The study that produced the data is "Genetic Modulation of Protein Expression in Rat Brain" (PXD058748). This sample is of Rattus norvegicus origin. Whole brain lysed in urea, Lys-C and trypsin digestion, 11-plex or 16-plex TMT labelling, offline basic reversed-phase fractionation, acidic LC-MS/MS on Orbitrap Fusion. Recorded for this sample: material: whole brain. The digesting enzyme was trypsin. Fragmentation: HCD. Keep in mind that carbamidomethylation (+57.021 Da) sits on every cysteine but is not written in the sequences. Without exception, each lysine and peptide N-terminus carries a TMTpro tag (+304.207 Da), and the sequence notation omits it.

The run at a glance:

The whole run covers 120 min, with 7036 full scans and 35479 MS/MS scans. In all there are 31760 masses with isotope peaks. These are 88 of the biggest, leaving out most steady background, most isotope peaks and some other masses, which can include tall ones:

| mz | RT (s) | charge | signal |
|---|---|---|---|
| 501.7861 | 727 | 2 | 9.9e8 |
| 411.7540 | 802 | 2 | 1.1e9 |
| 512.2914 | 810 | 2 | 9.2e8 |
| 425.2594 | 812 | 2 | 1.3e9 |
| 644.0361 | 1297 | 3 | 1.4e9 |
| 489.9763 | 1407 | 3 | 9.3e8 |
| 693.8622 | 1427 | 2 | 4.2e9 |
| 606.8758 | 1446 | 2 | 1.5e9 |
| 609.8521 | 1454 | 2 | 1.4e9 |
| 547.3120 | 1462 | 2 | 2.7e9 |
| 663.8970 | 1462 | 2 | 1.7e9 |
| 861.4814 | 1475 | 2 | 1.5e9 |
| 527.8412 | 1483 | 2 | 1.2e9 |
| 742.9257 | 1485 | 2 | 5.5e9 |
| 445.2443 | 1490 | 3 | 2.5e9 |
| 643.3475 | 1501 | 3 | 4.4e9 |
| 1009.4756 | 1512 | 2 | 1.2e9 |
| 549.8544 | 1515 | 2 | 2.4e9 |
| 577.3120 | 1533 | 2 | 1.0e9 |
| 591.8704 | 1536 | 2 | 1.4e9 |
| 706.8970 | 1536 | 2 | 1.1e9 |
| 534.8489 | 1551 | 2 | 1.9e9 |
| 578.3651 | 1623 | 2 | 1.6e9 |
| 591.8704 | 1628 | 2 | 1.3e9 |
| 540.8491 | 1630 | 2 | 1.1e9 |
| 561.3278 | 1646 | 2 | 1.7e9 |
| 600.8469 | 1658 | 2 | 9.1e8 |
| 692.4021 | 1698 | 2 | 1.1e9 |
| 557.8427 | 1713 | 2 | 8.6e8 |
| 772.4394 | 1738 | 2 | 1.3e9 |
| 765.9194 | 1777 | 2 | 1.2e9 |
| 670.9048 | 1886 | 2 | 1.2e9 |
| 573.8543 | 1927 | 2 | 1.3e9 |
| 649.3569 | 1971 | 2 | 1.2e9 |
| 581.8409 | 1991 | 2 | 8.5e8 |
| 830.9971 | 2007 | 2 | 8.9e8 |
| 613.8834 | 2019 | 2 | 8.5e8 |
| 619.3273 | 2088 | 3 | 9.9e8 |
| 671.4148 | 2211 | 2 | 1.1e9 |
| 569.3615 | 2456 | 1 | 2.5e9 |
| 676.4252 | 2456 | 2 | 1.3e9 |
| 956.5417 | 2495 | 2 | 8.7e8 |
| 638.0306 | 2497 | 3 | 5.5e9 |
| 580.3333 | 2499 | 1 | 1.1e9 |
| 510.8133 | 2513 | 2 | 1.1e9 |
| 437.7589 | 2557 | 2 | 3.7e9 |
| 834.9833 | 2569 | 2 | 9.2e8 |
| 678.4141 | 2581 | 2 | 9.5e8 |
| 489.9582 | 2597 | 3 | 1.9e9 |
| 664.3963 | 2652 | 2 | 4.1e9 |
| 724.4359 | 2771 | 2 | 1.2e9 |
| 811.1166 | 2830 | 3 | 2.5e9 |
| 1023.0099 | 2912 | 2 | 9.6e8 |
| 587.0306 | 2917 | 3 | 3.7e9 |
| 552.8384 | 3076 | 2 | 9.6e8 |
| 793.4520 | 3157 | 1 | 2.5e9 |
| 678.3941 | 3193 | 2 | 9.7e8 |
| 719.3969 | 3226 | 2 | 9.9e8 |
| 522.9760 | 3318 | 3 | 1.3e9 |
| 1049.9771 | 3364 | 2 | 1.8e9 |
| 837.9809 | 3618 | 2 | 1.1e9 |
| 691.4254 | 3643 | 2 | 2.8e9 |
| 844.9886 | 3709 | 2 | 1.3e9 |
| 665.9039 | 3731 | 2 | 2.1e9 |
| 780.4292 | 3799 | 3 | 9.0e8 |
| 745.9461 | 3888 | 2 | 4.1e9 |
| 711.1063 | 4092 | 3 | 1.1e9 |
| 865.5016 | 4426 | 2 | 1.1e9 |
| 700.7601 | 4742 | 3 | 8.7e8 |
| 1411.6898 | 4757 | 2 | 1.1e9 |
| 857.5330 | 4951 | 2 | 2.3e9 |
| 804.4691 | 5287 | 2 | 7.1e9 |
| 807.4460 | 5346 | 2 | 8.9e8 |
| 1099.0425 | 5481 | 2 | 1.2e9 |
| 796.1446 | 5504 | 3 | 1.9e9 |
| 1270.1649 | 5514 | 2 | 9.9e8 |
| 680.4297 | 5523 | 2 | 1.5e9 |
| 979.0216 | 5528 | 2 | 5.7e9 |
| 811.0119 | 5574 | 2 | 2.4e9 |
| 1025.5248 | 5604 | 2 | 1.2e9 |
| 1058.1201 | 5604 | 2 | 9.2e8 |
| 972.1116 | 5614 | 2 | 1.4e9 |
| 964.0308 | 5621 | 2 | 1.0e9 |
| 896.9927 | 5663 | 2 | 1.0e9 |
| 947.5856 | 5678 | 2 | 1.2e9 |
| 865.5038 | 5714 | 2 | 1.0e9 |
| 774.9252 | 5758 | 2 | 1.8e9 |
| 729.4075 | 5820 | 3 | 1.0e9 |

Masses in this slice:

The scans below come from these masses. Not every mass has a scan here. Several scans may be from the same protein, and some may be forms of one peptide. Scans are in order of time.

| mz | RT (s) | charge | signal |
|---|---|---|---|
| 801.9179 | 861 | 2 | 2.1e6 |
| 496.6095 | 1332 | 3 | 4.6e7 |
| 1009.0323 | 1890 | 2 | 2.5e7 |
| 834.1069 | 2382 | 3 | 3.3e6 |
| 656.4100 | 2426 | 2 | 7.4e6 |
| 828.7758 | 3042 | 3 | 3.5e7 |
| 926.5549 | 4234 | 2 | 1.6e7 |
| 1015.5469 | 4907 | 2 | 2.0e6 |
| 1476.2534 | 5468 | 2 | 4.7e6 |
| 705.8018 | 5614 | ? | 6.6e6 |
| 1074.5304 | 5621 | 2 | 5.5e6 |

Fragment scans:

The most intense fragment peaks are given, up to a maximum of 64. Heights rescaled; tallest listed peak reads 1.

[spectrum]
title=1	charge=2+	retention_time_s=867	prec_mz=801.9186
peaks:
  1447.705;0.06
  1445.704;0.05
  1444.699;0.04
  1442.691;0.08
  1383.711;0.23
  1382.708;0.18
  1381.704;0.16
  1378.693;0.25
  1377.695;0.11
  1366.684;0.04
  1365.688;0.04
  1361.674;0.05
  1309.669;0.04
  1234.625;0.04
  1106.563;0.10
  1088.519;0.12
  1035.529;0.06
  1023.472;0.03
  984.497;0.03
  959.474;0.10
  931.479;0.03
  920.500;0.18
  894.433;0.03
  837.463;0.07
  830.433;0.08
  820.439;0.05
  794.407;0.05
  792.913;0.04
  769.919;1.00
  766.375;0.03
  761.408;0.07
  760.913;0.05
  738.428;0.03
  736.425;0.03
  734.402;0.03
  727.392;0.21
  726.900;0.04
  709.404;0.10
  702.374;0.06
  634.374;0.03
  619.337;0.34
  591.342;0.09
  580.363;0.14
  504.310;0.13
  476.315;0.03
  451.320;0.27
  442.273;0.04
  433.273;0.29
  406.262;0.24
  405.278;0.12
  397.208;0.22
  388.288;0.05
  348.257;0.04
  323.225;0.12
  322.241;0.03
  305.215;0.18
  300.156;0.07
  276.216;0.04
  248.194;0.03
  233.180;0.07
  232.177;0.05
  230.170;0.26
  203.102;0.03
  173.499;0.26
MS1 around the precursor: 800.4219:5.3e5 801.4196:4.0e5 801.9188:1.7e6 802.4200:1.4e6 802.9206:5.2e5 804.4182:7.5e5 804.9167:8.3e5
ID: QADM(ox)QEEK [0.99]
Protein: Aminopeptidase (Npepps, F1M9V7)
Fragment assignments: 769.92 -> parent-64^2+; 619.34 -> b3; 433.27 -> b1; 451.32 -> y1; 305.22 -> whole tag; 920.50 -> y5-64; 580.36 -> y2; 504.31 -> b2; 405.28 -> a1; 1088.52 -> b7-64; 1106.56 -> y7-64; 959.47 -> b6-64; 709.40 -> y3; 591.34 -> a3; 830.43 -> b5-64; 837.46 -> y4; 702.37 -> b4-64; 1035.53 -> y6-64; 820.44 -> y4-17; 792.91 -> parent-18^2+; 1023.47 -> b6; 984.50 -> y5; 894.43 -> b5; 766.38 -> b4; 476.32 -> a2

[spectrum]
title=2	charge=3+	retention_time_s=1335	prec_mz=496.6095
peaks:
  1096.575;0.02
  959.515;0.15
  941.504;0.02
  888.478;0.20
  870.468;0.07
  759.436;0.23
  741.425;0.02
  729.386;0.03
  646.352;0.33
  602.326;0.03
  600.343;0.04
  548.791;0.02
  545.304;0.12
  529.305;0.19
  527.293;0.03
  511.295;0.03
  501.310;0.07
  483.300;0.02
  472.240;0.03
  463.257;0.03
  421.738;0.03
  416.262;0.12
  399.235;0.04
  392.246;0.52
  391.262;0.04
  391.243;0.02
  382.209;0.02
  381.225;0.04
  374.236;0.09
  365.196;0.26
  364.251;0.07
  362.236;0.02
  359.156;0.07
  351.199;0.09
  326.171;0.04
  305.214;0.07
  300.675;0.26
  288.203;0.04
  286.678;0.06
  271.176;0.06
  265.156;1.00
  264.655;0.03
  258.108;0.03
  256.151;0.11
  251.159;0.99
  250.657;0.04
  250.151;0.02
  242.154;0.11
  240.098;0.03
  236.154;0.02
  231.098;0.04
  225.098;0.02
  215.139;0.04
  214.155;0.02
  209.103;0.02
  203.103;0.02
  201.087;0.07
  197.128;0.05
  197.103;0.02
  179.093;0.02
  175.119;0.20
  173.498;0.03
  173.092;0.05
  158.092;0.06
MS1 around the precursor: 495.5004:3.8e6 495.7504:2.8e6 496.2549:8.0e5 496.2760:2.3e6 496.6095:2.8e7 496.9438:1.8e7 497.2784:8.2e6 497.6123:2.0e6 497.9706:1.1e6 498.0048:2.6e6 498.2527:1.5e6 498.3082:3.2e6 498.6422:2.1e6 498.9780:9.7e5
ID: SHAELTEQIR [0.99]
Protein: MIA SH3 domain ER export factor 3 (Mia3, A0ABK0LMS4)
Fragment assignments: 265.16 -> b2^2+; 392.25 -> b1; 646.35 -> y5; 300.68 -> b3^2+; 365.20 -> b4^2+; 759.44 -> y6; 175.12 -> y1; 888.48 -> y7; 529.31 -> b2; 959.52 -> y8; 416.26 -> y3; 545.30 -> y4; 256.15 -> b2-18^2+; 359.16 -> internal-TEQ; 501.31 -> a2; 364.25 -> a1; 305.21 -> whole tag; 201.09 -> internal-AE; 870.47 -> y7-18; 158.09 -> y1-17; 271.18 -> y2-17; 173.09 -> internal-AE-28; 197.13 -> internal-LT-18; 288.20 -> y2; 231.10 -> internal-TE; 600.34 -> b3; 399.24 -> y3-17; 215.14 -> internal-LT; 421.74 -> b5^2+; 240.10 -> internal-EQ-18; 729.39 -> b4; 463.26 -> b6-18^2+; 258.11 -> internal-EQ; 511.30 -> b2-18; 527.29 -> y4-18; 472.24 -> internal-LTEQ; 209.10 -> internal-HA; 203.10 -> internal-TE-28; 548.79 -> y9^2+; 941.50 -> y8-18; 741.43 -> y6-18; 1096.58 -> y9

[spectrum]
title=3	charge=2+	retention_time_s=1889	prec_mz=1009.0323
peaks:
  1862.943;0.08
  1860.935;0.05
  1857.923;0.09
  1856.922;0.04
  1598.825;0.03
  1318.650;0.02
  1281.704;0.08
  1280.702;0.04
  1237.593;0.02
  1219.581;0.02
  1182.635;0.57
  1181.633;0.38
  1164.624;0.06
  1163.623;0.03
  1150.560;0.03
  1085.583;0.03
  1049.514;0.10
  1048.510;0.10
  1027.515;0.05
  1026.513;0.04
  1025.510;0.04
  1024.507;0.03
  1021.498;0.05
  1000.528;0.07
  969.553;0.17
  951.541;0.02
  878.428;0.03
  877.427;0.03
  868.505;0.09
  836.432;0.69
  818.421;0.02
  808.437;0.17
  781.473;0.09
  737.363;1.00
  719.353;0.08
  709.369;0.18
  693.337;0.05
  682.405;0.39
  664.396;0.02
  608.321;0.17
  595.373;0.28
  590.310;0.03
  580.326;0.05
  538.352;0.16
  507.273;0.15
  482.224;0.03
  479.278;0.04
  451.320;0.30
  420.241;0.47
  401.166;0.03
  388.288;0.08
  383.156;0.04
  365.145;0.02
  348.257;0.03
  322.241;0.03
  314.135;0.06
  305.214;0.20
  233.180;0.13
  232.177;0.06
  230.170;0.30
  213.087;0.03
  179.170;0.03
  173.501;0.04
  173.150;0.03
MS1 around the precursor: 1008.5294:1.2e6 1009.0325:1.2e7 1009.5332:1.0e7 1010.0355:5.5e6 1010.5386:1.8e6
ID: DSTEVPDTSVSGSK [0.99]
Protein: MIA SH3 domain ER export factor 3 (Mia3, A0ABK0LMS4)
Fragment assignments: 737.36 -> b4; 836.43 -> b5; 420.24 -> b1; 682.41 -> y4; 1181.63 -> y9; 451.32 -> y1; 595.37 -> y3; 305.21 -> whole tag; 709.37 -> a4; 808.44 -> a5; 969.55 -> y7; 608.32 -> b3; 538.35 -> y2; 507.27 -> b2; 1049.51 -> b7 13C; 1048.51 -> b7; 868.51 -> y6; 781.47 -> y5; 719.35 -> b4-18; 1000.53 -> parent-17^2+; 314.14 -> internal-PDT; 580.33 -> a3; 479.28 -> a2; 1280.70 -> y10; 213.09 -> internal-PD; 1163.62 -> y9-18; 590.31 -> b3-18; 401.17 -> internal-PDTS; 664.40 -> y4-18; 951.54 -> y7-18; 818.42 -> b5-18

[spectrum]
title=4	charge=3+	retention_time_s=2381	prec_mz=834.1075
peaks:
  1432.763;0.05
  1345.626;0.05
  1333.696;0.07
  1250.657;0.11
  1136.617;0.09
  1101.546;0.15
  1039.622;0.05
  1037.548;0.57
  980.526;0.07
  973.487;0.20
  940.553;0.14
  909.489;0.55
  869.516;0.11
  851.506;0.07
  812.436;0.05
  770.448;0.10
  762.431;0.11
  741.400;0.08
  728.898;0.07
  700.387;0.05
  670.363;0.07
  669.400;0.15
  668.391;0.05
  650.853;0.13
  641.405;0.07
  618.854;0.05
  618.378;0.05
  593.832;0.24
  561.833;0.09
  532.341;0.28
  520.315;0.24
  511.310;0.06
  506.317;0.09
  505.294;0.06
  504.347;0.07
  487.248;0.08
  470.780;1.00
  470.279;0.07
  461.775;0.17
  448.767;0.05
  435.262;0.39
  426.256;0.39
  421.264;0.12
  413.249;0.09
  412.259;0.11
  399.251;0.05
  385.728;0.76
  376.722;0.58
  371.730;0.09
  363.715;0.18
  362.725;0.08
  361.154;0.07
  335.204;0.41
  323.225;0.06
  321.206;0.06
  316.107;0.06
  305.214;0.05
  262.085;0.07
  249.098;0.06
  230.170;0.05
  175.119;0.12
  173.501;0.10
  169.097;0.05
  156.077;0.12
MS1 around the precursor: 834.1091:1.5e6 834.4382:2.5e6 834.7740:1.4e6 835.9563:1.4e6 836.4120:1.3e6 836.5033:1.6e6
ID: GGLHTVAVM(ox)NVGAPAAGM(ox)NAAVR [0.99]
Protein: ATP-dependent 6-phosphofructokinase, muscle type (Pfkm, P47858)
Fragment assignments: 470.78 -> b7^2+; 385.73 -> b5^2+; 376.72 -> b5-18^2+; 1037.55 -> y12-64; 909.49 -> y10-64; 335.20 -> b4^2+; 435.26 -> b6^2+; 426.26 -> b6-18^2+; 532.34 -> b3; 520.32 -> b8^2+; 593.83 -> b9^2+; 973.49 -> y10; 461.78 -> b7-18^2+; 669.40 -> b4; 1101.55 -> y12; 940.55 -> b7; 650.85 -> b10^2+; 175.12 -> y1; 1250.66 -> parent^2+; 869.52 -> b6; 770.45 -> b5; 1136.62 -> y13-64; 487.25 -> y10^2+; 741.40 -> y8-64; 641.41 -> a4; 361.15 -> internal-VM(ox)N; 980.53 -> y11-64; 670.36 -> y7-64; 262.09 -> internal-M(ox)N; 504.35 -> a3; 728.90 -> b12^2+; 851.51 -> b6-18; 511.31 -> b8-18^2+; 1039.62 -> b8; 700.39 -> b11^2+; 812.44 -> y9-64; 169.10 -> internal-AP; 305.21 -> whole tag

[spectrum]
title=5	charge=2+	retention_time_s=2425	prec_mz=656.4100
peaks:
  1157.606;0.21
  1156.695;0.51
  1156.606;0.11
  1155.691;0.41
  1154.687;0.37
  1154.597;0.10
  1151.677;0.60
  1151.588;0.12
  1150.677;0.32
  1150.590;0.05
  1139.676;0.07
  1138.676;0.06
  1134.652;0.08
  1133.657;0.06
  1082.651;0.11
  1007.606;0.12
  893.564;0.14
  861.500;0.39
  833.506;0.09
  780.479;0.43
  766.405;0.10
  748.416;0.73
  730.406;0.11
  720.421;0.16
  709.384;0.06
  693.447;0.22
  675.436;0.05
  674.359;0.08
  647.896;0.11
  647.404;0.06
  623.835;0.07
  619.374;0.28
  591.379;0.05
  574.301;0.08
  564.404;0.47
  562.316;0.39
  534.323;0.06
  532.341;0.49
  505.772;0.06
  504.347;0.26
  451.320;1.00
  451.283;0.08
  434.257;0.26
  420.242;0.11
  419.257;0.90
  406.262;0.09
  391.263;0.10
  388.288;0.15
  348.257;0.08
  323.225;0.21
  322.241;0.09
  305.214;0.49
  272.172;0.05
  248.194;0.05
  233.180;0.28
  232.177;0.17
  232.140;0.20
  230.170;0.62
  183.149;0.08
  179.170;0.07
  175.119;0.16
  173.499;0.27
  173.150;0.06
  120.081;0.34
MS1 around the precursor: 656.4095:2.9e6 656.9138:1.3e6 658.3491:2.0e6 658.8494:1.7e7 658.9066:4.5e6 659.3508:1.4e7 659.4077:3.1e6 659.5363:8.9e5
ID: GGISELK [0.70] / GGLSELK [0.05]
Mass alone cannot separate the I and L versions.
Protein: Spectrin repeat containing nuclear envelope protein 1 (Syne1, A0ABK0LEP2), if the peptide is right
Fragment assignments for the first candidate: 451.32 -> y1; 419.26 -> b2; 748.42 -> b5; 532.34 -> b3; 305.21 -> whole tag; 564.40 -> y2; 780.48 -> y4; 861.50 -> b6; 619.37 -> b4; 504.35 -> a3; 693.45 -> y3; 720.42 -> a5; 893.56 -> y5; 647.90 -> parent-17^2+; 730.41 -> b5-18; 391.26 -> a2; 833.51 -> a6; 647.40 -> parent-18^2+; 675.44 -> y3-18; 591.38 -> a4

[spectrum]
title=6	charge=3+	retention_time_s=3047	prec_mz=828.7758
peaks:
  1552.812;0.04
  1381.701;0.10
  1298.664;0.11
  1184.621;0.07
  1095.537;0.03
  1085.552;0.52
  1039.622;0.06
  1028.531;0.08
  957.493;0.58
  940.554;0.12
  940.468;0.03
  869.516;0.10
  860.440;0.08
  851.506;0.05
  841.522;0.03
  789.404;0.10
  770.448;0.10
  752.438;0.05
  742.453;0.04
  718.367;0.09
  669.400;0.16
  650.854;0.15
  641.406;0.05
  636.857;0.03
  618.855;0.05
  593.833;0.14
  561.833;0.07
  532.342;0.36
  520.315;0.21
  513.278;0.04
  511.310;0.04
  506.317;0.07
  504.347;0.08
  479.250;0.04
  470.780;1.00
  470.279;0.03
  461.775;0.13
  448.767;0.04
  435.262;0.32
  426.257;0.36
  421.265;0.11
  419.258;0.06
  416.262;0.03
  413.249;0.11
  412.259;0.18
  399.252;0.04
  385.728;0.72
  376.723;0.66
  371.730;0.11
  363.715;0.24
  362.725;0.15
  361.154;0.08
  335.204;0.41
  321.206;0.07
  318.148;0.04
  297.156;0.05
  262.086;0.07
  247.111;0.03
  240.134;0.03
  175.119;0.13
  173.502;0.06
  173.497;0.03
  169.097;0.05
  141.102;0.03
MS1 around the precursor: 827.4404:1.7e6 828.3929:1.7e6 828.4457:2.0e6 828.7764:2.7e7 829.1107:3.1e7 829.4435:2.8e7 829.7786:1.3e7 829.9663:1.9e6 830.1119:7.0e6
Relative to scan 4, the neutral mass is about 16.00 Da lighter. Recurring here: scan 4's b6^2+, b7, b7^2+, b8, b8^2+, b9^2+, b10^2+ and y1. Moved by the same mass, divided by the ion's charge: that scan's y10 to 957.49, y10^2+ to 479.25, y12 to 1085.55.
ID: GGLHTVAVM(ox)NVGAPAAGMNAAVR [0.99]
Protein: ATP-dependent 6-phosphofructokinase, muscle type (Pfkm, P47858)
Fragment assignments: 470.78 -> b7^2+; 385.73 -> b5^2+; 376.72 -> b5-18^2+; 957.49 -> y10; 1085.55 -> y12; 335.20 -> b4^2+; 532.34 -> b3; 426.26 -> b6-18^2+; 435.26 -> b6^2+; 520.32 -> b8^2+; 669.40 -> b4; 650.85 -> b10^2+; 593.83 -> b9^2+; 461.78 -> b7-18^2+; 175.12 -> y1; 940.55 -> b7; 1298.66 -> y14; 1381.70 -> y15-64; 770.45 -> b5; 869.52 -> b6; 789.40 -> y8; 718.37 -> y7; 504.35 -> a3; 1028.53 -> y11; 860.44 -> y9; 361.15 -> internal-VM(ox)N; 1184.62 -> y13; 262.09 -> internal-M(ox)N; 1039.62 -> b8; 419.26 -> b2; 297.16 -> internal-GAPA; 851.51 -> b6-18; 169.10 -> internal-AP; 641.41 -> a4; 752.44 -> b5-18; 513.28 -> y5-17; 511.31 -> b8-18^2+; 318.15 -> internal-AVM(ox); 479.25 -> y10^2+; 742.45 -> a5; 940.47 -> y10-17; 240.13 -> internal-APA; 416.26 -> y4; 141.10 -> internal-AP-28; 841.52 -> a6; 247.11 -> internal-VM(ox)

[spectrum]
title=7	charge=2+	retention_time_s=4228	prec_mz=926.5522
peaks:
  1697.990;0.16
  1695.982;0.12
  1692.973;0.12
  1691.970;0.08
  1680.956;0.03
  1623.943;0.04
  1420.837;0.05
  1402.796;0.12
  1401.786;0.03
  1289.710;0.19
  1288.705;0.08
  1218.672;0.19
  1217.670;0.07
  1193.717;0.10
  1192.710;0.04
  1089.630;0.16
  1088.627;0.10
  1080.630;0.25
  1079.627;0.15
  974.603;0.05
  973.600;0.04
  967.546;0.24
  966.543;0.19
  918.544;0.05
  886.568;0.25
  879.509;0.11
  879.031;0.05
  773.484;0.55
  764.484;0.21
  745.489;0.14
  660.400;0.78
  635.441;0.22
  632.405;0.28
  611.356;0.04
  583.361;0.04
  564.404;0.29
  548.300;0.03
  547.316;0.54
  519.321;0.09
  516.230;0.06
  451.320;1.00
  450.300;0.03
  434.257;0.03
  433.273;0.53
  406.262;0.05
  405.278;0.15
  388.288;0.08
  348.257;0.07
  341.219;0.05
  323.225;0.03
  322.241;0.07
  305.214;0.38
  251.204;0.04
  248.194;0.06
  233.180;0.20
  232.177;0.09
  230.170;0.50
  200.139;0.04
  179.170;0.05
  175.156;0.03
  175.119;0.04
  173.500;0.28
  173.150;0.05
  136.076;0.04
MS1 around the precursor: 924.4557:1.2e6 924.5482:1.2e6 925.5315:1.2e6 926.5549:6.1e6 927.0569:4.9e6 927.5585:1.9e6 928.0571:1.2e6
ID: QNLILSDEAIK [0.99]
Protein: MIA SH3 domain ER export factor 3 (Mia3, A0ABK0LMS4)
Fragment assignments: 451.32 -> y1; 660.40 -> b3; 773.48 -> b4; 547.32 -> b2; 433.27 -> b1; 305.21 -> whole tag; 564.40 -> y2; 632.41 -> a3; 886.57 -> b5; 635.44 -> y3; 764.48 -> y4; 966.54 -> y6; 405.28 -> a1; 1079.63 -> y7; 745.49 -> a4; 879.51 -> y5; 1088.63 -> b7; 519.32 -> a2; 1288.71 -> b9; 1217.67 -> b8; 341.22 -> internal-NLI; 1192.71 -> y8; 973.60 -> b6; 1401.79 -> b10

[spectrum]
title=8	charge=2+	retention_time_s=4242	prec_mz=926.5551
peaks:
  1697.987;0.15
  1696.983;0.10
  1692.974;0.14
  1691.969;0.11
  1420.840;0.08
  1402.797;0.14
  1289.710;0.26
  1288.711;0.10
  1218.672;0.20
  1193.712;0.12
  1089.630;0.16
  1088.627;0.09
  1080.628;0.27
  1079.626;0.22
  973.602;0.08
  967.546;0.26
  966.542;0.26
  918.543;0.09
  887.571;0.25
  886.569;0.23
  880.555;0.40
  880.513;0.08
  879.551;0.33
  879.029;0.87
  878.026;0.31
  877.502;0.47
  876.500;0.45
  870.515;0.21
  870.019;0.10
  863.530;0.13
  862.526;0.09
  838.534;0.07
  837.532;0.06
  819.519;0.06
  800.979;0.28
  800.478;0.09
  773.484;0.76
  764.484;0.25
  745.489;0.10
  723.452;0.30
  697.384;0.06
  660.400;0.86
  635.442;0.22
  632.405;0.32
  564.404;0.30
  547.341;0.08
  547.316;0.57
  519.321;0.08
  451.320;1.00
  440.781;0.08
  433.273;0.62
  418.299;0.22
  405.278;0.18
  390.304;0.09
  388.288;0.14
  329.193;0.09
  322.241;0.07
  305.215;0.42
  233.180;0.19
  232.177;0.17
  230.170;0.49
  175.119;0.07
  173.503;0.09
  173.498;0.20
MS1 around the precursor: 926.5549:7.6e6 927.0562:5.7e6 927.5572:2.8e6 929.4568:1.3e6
Same precursor as scan 7 and at about the same time. Recurring here: that scan's b7, b9, y1, y2, y3, y4, y6 and y7.
ID: QNLILSDEAIK [0.99]
Protein: MIA SH3 domain ER export factor 3 (Mia3, A0ABK0LMS4)
Fragment assignments: 451.32 -> y1; 660.40 -> b3; 773.48 -> b4; 433.27 -> b1; 547.32 -> b2; 305.22 -> whole tag; 632.41 -> a3; 564.40 -> y2; 1080.63 -> y7 13C; 967.55 -> y6 13C; 966.54 -> y6; 887.57 -> b5 13C; 764.48 -> y4; 886.57 -> b5; 1079.63 -> y7; 635.44 -> y3; 405.28 -> a1; 1288.71 -> b9; 745.49 -> a4; 1088.63 -> b7; 519.32 -> a2; 973.60 -> b6

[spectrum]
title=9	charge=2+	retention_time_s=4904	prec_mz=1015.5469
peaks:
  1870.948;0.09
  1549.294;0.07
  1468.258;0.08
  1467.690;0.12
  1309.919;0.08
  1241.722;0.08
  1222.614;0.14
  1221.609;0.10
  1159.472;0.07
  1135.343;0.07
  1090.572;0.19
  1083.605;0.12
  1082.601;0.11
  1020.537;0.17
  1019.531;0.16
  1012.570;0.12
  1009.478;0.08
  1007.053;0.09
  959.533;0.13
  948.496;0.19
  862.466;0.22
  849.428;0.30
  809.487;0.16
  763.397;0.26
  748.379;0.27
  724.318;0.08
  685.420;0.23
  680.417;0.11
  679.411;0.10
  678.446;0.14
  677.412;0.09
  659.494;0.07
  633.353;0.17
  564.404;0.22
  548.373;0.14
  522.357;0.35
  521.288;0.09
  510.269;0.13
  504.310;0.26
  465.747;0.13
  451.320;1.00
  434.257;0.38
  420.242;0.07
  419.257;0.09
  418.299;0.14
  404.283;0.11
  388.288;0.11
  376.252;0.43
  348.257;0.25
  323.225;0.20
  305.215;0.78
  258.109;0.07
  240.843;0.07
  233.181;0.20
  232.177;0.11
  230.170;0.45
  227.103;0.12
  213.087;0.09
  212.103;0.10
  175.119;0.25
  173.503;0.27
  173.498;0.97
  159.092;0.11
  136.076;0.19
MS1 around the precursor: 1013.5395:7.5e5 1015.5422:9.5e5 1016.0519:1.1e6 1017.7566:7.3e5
ID: AQEDTVAAMMNIK [0.99]
Protein: Oligophrenin-1 (Ophn1, P0CAX5)
Fragment assignments: 451.32 -> y1; 305.22 -> whole tag; 376.25 -> b1; 849.43 -> b5; 748.38 -> b4; 504.31 -> b2; 348.26 -> a1; 564.40 -> y2; 1090.57 -> b8; 948.50 -> b6; 633.35 -> b3; 1020.54 -> b7 13C; 809.49 -> y4; 1019.53 -> b7; 678.45 -> y3; 1222.61 -> b9 13C; 1083.61 -> y7 13C; 1082.60 -> y7; 1221.61 -> b9

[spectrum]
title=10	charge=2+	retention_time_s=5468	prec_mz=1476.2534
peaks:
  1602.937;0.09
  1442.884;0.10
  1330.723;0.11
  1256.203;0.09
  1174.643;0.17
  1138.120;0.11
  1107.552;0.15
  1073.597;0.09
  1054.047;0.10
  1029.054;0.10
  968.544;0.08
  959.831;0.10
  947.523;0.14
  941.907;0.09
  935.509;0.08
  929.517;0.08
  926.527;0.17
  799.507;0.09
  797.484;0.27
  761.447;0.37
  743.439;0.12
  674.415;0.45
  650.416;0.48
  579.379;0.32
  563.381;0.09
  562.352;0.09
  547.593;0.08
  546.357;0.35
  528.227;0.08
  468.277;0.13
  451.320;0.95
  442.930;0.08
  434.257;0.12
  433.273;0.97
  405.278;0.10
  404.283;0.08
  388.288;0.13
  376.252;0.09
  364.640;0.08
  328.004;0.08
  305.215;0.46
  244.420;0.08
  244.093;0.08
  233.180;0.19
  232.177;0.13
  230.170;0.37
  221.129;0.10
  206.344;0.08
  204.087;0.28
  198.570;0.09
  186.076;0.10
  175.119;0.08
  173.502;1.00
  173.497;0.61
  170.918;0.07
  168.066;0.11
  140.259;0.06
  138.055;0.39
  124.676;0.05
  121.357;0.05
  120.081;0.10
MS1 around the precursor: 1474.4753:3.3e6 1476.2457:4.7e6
ID: QLQSWCQEAGEGVTFEFAQK [0.90]
Protein: Aminoacylase-1A (Acy1a, Q6AYS7) (or a close relative)
Fragment assignments: 433.27 -> b1; 451.32 -> y1; 650.42 -> y3; 305.22 -> whole tag; 674.42 -> b3; 761.45 -> b4; 546.36 -> b2; 579.38 -> y2; 797.48 -> y4; 1174.64 -> y7; 926.53 -> y5; 1107.55 -> b6; 947.52 -> b5; 743.44 -> b4-18; 1330.72 -> y9; 120.08 -> Imm-F; 405.28 -> a1; 562.35 -> y2-17; 1073.60 -> y6; 244.09 -> internal-GEG; 929.52 -> b5-18

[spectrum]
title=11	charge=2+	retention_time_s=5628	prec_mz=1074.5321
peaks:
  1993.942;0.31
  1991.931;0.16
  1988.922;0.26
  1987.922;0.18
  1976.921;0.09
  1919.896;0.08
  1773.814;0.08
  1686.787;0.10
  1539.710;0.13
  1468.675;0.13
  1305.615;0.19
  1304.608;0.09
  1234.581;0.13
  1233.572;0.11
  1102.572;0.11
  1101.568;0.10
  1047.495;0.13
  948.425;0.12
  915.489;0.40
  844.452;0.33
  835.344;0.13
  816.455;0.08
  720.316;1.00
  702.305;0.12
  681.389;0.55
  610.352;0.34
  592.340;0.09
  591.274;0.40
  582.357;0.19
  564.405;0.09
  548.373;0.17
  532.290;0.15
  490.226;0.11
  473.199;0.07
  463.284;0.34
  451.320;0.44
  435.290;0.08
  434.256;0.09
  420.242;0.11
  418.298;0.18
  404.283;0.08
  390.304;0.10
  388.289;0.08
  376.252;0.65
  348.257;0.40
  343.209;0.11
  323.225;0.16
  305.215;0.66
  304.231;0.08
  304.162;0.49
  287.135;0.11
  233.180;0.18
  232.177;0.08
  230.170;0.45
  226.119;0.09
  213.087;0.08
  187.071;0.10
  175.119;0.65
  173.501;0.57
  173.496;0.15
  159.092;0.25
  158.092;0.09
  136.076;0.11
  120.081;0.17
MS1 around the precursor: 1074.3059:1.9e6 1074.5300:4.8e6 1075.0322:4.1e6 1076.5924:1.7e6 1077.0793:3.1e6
ID: ASFAYAWVLDETGEER [0.99]
Protein: HBS1-like protein (Hbs1l, Q6AXM7)
Fragment assignments: 720.32 -> y6; 305.22 -> whole tag; 376.25 -> b1; 175.12 -> y1; 681.39 -> b4; 304.16 -> y2; 348.26 -> a1; 591.27 -> y5; 915.49 -> b6; 463.28 -> b2; 610.35 -> b3; 844.45 -> b5; 159.09 -> Imm-W; 582.36 -> a3; 120.08 -> Imm-F; 1047.50 -> y9; 1234.58 -> y10 13C; 835.34 -> y7; 948.43 -> y8; 702.31 -> y6-18; 1233.57 -> y10; 1102.57 -> b7 13C; 490.23 -> y4; 287.14 -> y2-17; 136.08 -> Imm-Y; 1101.57 -> b7; 187.07 -> internal-GE; 1304.61 -> y11; 592.34 -> b3-18; 158.09 -> y1-17; 816.46 -> a5; 435.29 -> a2; 473.20 -> y4-17

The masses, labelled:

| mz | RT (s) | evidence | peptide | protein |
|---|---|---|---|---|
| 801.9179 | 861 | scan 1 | QADM(ox)QEEK | Npepps |
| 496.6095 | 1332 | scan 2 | SHAELTEQIR | Mia3 |
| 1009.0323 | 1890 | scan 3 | DSTEVPDTSVSGSK | Mia3 |
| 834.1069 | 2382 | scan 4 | GGLHTVAVM(ox)NVGAPAAGM(ox)NAAVR | Pfkm |
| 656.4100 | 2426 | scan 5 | GGISELK (uncertain) | Syne1, if the peptide is right |
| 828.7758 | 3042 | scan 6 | GGLHTVAVM(ox)NVGAPAAGMNAAVR | Pfkm |
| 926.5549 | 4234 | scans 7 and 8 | QNLILSDEAIK | Mia3 |
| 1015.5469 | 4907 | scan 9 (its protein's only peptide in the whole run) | AQEDTVAAMMNIK | Ophn1 (rests on one peptide) |
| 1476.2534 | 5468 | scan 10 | QLQSWCQEAGEGVTFEFAQK | Acy1a (or a close relative) |
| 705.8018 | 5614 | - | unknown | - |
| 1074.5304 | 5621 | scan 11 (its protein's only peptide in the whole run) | ASFAYAWVLDETGEER | Hbs1l (rests on one peptide) |

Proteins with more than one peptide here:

- Scans 2, 3, 7 and 8: 3 peptides of MIA SH3 domain ER export factor 3 (Mia3, A0ABK0LMS4). These scans cover residues 580-593, 1320-1330 and 1439-1448 of its 1968 residues.